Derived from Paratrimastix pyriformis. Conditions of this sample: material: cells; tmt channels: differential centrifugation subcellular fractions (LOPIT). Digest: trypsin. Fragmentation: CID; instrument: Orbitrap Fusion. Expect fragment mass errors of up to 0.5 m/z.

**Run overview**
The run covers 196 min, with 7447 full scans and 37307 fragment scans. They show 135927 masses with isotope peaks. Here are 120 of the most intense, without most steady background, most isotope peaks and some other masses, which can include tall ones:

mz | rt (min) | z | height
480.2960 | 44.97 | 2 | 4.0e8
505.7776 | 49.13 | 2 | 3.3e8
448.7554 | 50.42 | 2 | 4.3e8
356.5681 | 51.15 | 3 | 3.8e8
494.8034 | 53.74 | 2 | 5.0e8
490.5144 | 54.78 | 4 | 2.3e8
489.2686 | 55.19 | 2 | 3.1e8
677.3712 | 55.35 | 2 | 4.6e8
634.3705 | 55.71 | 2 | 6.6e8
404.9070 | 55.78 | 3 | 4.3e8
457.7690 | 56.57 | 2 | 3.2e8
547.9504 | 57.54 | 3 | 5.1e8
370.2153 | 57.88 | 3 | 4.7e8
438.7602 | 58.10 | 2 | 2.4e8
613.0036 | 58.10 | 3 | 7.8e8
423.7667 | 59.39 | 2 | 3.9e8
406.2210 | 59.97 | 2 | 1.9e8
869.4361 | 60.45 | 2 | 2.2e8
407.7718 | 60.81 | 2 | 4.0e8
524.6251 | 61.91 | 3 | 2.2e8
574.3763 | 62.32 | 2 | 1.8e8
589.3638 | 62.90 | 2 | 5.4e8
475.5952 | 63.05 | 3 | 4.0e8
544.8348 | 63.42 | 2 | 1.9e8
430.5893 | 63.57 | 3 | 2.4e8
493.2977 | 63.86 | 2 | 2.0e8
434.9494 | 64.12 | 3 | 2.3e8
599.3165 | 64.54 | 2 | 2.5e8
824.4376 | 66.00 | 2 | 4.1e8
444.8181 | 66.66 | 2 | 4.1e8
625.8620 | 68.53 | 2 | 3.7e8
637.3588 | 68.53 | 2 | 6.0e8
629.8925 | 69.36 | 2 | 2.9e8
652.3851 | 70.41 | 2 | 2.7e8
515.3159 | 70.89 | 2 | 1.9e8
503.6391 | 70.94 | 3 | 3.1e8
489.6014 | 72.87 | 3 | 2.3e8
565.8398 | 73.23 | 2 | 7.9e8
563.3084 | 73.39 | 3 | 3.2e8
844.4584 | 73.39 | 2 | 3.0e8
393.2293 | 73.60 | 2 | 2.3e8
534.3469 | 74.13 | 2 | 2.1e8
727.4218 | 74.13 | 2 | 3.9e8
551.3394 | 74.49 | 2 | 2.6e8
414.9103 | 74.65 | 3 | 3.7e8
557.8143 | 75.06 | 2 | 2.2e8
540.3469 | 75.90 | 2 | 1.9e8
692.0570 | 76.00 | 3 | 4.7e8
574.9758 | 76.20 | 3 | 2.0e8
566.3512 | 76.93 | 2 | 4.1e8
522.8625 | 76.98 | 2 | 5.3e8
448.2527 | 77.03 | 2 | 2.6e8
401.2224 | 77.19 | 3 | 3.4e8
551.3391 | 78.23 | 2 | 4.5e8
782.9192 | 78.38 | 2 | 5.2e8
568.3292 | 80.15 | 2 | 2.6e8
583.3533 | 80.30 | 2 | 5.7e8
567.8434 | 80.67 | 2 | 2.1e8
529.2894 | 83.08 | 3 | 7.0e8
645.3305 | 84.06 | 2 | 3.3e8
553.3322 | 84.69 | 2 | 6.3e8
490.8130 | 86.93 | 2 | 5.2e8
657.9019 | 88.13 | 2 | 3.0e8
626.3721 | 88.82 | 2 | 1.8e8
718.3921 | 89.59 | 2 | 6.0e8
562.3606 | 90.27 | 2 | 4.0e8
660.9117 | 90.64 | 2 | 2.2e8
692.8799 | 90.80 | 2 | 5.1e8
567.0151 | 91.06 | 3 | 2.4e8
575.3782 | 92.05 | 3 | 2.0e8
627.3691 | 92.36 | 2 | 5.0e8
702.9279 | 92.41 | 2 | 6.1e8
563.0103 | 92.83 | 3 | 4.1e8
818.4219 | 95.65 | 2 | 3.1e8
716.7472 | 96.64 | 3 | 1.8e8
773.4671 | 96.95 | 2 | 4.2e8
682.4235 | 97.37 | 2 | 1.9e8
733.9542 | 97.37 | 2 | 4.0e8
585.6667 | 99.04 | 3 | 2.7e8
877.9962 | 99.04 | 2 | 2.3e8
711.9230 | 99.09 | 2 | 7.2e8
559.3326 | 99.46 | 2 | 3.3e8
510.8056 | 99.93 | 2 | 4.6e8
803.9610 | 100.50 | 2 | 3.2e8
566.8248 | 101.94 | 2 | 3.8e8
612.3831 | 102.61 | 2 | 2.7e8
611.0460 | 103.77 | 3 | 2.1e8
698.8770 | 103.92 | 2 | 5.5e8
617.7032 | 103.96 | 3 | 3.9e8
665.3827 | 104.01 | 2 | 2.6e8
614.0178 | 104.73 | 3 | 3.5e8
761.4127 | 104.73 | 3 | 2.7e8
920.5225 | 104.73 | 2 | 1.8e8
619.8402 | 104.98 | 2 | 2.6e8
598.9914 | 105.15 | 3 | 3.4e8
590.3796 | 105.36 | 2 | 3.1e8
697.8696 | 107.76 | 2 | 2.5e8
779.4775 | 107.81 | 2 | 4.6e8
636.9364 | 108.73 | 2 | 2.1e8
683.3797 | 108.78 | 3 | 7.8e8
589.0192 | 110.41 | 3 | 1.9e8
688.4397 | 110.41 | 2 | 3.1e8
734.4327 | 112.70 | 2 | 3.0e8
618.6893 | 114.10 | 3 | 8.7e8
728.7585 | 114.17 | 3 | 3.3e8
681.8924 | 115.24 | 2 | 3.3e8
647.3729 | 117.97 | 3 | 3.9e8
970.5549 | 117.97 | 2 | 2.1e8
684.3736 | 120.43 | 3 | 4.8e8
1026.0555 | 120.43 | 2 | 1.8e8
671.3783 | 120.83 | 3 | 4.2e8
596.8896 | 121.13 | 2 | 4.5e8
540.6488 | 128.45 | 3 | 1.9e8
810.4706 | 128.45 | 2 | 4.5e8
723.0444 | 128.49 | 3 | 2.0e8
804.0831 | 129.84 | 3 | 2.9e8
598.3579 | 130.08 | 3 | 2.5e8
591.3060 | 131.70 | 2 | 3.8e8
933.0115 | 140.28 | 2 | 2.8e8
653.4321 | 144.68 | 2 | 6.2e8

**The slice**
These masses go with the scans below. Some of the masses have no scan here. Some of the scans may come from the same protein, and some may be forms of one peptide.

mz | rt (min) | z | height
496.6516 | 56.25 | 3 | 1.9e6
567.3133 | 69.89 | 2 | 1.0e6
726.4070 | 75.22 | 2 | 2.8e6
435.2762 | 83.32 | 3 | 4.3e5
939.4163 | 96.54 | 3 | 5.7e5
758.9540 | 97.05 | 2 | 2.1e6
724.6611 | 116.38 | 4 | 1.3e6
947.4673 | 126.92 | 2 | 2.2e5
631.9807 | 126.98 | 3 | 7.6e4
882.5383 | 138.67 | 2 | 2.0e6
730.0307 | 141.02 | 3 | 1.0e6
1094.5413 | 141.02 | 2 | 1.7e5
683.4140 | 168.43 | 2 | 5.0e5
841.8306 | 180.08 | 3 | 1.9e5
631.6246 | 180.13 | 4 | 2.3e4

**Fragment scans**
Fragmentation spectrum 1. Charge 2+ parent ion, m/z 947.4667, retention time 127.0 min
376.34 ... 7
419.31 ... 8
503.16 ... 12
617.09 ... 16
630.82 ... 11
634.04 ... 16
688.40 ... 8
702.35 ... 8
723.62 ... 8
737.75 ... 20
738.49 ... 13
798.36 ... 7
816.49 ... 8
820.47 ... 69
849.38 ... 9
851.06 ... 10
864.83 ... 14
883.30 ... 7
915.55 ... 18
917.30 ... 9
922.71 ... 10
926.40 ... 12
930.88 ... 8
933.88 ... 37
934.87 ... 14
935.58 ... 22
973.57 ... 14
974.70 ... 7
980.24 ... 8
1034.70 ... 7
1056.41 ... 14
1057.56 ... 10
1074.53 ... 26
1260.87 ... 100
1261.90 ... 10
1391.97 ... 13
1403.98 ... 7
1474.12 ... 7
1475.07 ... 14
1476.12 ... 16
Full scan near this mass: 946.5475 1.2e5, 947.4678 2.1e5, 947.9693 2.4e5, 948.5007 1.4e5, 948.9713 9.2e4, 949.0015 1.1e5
Peak identities:
y1	376.34
b4	503.16
b5-17	617.09
y9^2	630.82
b5	634.04
y4	723.62
y5	820.47
y6-18	915.55
y6	933.88
y6 isotope	934.87
y7	1034.70
b9-18	1056.41
b9	1074.53
y9	1260.87
y9 isotope	1261.90
y10	1391.97
Assignment: NSDWMPETLPEFAK[+229.1629] (near certain)
From: Membrane carrier 2 (PAPYR_3574, M4QUY4)

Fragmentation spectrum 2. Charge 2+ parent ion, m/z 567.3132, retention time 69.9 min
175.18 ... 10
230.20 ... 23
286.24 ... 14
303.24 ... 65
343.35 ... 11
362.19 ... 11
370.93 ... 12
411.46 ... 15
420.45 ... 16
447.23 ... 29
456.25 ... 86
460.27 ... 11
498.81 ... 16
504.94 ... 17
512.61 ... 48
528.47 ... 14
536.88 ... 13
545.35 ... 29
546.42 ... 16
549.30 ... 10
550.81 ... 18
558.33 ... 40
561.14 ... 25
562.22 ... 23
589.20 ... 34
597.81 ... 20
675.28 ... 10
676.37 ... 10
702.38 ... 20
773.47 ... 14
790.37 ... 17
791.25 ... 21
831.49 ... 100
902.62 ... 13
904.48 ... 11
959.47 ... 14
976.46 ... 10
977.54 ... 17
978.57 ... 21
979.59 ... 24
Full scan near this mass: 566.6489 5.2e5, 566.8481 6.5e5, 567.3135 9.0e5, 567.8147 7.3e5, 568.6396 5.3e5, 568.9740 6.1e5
Peak identities:
y1	175.18
y2	303.24
b2	460.27
y4	545.35
prec-18^2	558.33
b3	589.20
b4	702.38
y6	773.47
b5	831.49
b6	959.47
Assignment: [+229.1629]-MVELEQR (near certain)
From: Nucleolar complex-associated protein 3 (PAPYR_877, A0ABQ8UT17)

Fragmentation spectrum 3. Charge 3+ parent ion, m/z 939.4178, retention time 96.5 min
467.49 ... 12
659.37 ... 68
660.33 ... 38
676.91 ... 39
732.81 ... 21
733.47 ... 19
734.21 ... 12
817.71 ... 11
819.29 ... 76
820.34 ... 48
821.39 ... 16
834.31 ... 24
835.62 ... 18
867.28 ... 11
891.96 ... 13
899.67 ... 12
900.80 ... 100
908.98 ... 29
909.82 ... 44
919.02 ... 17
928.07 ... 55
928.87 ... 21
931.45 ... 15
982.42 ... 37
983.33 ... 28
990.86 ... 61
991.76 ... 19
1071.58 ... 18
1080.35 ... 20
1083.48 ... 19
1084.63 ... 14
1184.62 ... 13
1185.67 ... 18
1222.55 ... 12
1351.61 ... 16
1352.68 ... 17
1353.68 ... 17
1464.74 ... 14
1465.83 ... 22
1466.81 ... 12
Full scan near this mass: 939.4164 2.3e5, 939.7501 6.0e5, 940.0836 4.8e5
Peak identities:
b6^2	467.49
y6	659.37
y6 isotope	660.33
y12^2	676.91
y13^2	734.21
y7	819.29
y7 isotope	820.34
b5	834.31
b13^2	867.28
b14-18^2	908.98
y8	982.42
y8 isotope	983.33
b15-18^2	990.86
y9	1083.48
y9 isotope	1084.63
y10	1184.62
b8	1222.55
y12	1352.68
y12 isotope	1353.68
b10	1464.74
Assignment: [+229.1629]-VVMC[+57.0215]DVC[+57.0215]EQNPATTYC[+57.0215]PSDNAR (very likely)
From: Zinc finger protein (PAPYR_435, A0ABQ8UVP6)

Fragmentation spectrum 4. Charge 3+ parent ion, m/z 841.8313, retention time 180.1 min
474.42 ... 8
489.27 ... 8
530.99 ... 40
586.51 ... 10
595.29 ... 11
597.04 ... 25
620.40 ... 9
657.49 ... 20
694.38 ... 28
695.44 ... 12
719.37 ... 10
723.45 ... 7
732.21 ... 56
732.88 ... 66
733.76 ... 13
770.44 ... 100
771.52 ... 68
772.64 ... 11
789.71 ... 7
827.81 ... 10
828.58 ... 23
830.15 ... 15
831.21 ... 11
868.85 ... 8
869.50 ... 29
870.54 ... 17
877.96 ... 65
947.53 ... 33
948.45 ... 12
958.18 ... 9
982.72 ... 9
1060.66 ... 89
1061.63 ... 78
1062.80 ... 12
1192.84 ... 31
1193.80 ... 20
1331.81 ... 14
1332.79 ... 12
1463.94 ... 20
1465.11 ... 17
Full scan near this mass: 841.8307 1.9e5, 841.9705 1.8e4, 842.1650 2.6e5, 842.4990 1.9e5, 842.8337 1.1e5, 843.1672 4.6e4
Peak identities:
b7^2	474.42
y5	489.27
b8^2	530.99
y12^2	597.04
b4	620.40
b11-18^2	657.49
b5	719.37
y15-18^2	723.45
y15^2	732.88
y8	770.44
b15-18^2	868.85
y9	869.50
y9 isotope	870.54
b15^2	877.96
b7	947.53
b7 isotope	948.45
y10	982.72
b8	1060.66
y12	1192.84
y12 isotope	1193.80
b11	1331.81
b11 isotope	1332.79
y15	1463.94
y15 isotope	1465.11
Assignment: [+229.1629]-AFTAVLDIPSSPLLVPALGGLSR (very likely)
From: Nucleolar complex-associated protein 3 (PAPYR_877, A0ABQ8UT17)

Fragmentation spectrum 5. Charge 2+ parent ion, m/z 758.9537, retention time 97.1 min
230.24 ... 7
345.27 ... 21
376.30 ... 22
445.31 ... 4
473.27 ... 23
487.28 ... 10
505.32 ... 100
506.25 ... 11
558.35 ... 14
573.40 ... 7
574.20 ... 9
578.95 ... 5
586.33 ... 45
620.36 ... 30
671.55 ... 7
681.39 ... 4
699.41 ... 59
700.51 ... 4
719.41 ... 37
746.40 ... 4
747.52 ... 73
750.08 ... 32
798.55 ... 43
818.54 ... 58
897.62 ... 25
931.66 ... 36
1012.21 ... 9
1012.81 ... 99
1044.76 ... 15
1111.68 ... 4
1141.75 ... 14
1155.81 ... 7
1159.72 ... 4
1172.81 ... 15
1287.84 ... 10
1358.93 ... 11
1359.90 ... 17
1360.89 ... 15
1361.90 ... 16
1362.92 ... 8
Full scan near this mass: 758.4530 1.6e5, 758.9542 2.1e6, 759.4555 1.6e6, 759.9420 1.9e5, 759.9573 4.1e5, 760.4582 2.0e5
Peak identities:
b1	345.27
y1	376.30
a2	445.31
b2	473.27
y2-18	487.28
y2	505.32
y2 isotope	506.25
a3	558.35
b3	586.33
y3	620.36
a4	671.55
b4-18	681.39
b4	699.41
b4 isotope	700.51
y4	719.41
prec-18^2	750.08
b5	798.55
y5	818.54
b6	897.62
y6	931.66
b7	1012.81
y7	1044.76
b8	1141.75
y8-17	1155.81
y8	1172.81
Assignment: [+229.1629]-DQLIVVDEK[+229.1629] (near certain)
From: Zinc finger protein (PAPYR_435, A0ABQ8UVP6)

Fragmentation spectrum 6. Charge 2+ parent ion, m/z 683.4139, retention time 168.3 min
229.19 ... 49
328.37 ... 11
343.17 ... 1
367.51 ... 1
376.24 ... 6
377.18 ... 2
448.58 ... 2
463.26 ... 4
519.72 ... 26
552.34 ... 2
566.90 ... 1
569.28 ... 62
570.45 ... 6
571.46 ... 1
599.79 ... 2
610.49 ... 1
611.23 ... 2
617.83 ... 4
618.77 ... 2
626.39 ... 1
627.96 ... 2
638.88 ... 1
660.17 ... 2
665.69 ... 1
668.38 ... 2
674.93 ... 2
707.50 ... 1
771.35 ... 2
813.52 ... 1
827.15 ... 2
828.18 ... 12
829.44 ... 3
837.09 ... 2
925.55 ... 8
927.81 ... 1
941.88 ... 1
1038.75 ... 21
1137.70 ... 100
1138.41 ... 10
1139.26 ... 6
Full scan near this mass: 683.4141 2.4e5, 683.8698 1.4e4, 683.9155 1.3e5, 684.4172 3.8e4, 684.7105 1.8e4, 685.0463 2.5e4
Peak identities:
y2	229.19
y3	328.37
y6	569.28
y6 isotope	570.45
b7	925.55
b8	1038.75
b9	1137.70
Assignment: [+229.1629]-LPLEDAGIVPL (near certain)
From: Ankyrin repeat protein (PAPYR_1403, A0ABQ8UXB8)

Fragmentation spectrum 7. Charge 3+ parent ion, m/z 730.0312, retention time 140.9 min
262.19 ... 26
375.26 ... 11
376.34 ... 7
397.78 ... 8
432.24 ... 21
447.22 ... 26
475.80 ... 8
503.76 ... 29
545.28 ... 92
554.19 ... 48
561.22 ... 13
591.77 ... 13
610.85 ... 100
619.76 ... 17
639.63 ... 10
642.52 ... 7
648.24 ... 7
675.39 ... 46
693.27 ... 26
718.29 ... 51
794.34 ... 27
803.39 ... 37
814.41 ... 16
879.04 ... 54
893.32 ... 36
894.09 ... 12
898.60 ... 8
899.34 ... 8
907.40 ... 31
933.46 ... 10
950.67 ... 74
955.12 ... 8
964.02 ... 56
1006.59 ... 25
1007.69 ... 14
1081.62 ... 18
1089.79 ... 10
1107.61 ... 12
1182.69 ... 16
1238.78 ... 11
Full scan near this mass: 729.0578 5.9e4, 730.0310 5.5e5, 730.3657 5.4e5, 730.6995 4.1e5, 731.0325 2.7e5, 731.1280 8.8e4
Peak identities:
y2	262.19
y3	375.26
b6^2	397.78
y4	432.24
b7^2	447.22
y8^2	475.80
b8^2	503.76
b9-18^2	545.28
b9^2	554.19
y5	561.22
y10^2	591.77
b10-18^2	610.85
b10^2	619.76
y11-18^2	639.63
y11^2	648.24
y6	675.39
b11^2	693.27
b6	794.34
y7	803.39
b13^2	814.41
b14^2	879.04
b7	893.32
b15-18^2	898.60
b15^2	907.40
y8-17	933.46
y8	950.67
b16-18^2	955.12
b16^2	964.02
b8	1006.59
y9	1081.62
b9	1107.61
y10	1182.69
b10	1238.78
Assignment: [+229.1629]-GMSSMAVLTMFQNEGISR (near certain)
From: Membrane carrier 2 (PAPYR_3574, M4QUY4)

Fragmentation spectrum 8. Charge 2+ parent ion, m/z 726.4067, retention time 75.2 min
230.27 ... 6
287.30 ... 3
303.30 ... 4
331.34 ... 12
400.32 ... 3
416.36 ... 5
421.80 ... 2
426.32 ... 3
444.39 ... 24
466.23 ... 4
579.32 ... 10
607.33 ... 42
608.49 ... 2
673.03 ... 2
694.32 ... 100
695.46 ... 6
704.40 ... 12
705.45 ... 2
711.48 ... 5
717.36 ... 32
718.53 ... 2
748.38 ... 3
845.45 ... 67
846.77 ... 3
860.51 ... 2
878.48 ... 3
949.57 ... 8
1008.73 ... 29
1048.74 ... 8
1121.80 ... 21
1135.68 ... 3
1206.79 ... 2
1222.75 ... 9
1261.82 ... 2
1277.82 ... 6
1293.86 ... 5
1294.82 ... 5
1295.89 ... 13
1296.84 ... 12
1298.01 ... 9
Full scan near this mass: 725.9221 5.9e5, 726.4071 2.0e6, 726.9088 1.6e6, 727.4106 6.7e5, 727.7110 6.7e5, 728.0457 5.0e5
Peak identities:
a1	303.30
b1	331.34
a2	416.36
b2-18	426.32
b2	444.39
a3	579.32
b3	607.33
b3 isotope	608.49
b4	704.40
b4 isotope	705.45
prec-18^2	717.36
y8	748.38
y9	845.45
b6-18	860.51
b6	878.48
b7	949.57
y10	1008.73
b8	1048.74
y11	1121.80
b9	1135.68
b10	1206.79
b11	1277.82
Assignment: [+229.1629]-TLYPSSAVSAAR (near certain)
From: Ankyrin repeat protein (PAPYR_1403, A0ABQ8UXB8)

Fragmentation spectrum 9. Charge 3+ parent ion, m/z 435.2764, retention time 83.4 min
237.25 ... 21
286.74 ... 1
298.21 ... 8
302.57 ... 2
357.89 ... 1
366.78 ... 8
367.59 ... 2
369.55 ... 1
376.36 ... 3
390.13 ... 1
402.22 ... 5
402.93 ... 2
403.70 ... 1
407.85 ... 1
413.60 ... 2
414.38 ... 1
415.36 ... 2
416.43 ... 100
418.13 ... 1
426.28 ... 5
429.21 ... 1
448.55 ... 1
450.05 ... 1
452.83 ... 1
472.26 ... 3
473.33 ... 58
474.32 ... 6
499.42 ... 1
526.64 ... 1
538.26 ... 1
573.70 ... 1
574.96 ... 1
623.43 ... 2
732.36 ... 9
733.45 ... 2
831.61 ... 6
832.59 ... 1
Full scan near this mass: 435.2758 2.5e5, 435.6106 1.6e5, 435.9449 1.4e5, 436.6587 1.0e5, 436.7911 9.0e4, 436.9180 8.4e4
Peak identities: -
Assignment: not identified

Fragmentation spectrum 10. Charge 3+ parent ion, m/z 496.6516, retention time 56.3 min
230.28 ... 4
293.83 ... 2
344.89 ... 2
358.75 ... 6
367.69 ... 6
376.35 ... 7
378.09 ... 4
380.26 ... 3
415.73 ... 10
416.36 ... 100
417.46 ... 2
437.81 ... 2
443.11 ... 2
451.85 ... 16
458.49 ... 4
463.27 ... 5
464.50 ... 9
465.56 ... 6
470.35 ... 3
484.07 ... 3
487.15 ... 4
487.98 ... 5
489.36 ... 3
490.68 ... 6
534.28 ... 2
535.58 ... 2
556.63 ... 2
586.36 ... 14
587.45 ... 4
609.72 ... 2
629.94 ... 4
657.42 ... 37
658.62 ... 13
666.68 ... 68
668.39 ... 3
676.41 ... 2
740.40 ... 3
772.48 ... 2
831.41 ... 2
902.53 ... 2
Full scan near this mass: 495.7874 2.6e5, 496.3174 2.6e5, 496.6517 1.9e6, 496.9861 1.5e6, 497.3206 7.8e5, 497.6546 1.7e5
Peak identities:
b2^2	358.75
y1	376.35
b3^2	416.36
y2	489.36
y3	586.36
y4	657.42
y5	772.48
b3	831.41
b4	902.53
Assignment: [+229.1629]-K[+229.1629]EDAPIK[+229.1629] (near certain)
From: Ankyrin repeat protein (PAPYR_1403, A0ABQ8UXB8)

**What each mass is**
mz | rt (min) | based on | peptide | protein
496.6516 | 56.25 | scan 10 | [+229.1629]-K[+229.1629]EDAPIK[+229.1629] | Ankyrin repeat protein (A0ABQ8UXB8)
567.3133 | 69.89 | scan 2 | [+229.1629]-MVELEQR | Nucleolar complex-associated protein 3 (A0ABQ8UT17)
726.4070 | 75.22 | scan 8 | [+229.1629]-TLYPSSAVSAAR | Ankyrin repeat protein (A0ABQ8UXB8)
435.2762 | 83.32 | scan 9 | unknown | -
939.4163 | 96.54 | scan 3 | [+229.1629]-VVMC[+57.0215]DVC[+57.0215]EQNPATTYC[+57.0215]PSDNAR | Zinc finger protein (A0ABQ8UVP6)
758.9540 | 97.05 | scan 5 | [+229.1629]-DQLIVVDEK[+229.1629] | Zinc finger protein (A0ABQ8UVP6)
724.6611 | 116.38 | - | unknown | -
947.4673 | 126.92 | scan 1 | NSDWMPETLPEFAK[+229.1629] | Membrane carrier 2 (M4QUY4)
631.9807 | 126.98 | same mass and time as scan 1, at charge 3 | NSDWMPETLPEFAK[+229.1629] | Membrane carrier 2 (M4QUY4)
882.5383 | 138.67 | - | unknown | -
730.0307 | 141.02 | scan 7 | [+229.1629]-GMSSMAVLTMFQNEGISR | Membrane carrier 2 (M4QUY4)
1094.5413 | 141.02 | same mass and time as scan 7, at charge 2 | [+229.1629]-GMSSMAVLTMFQNEGISR | Membrane carrier 2 (M4QUY4)
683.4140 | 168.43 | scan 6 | [+229.1629]-LPLEDAGIVPL | Ankyrin repeat protein (A0ABQ8UXB8)
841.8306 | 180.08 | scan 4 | [+229.1629]-AFTAVLDIPSSPLLVPALGGLSR | Nucleolar complex-associated protein 3 (A0ABQ8UT17)
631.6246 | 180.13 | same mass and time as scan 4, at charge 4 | [+229.1629]-AFTAVLDIPSSPLLVPALGGLSR | Nucleolar complex-associated protein 3 (A0ABQ8UT17)

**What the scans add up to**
- Scans 1 and 7: 2 peptides of Membrane carrier 2 (PAPYR_3574, M4QUY4). These scans cover residues 51-68 and 96-109 of its 349 residues.
- Scans 2 and 4: 2 peptides of Nucleolar complex-associated protein 3 (PAPYR_877, A0ABQ8UT17). These scans cover residues 243-249 and 303-325 of its 791 residues.
- Scans 3 and 5: 2 peptides of Zinc finger protein (PAPYR_435, A0ABQ8UVP6). These scans cover residues 220-241 and 344-352 of its 1076 residues.
- Scans 6, 8 and 10: 3 peptides of Ankyrin repeat protein (PAPYR_1403, A0ABQ8UXB8). These scans cover residues 111-128 and 523-534 of its 852 residues.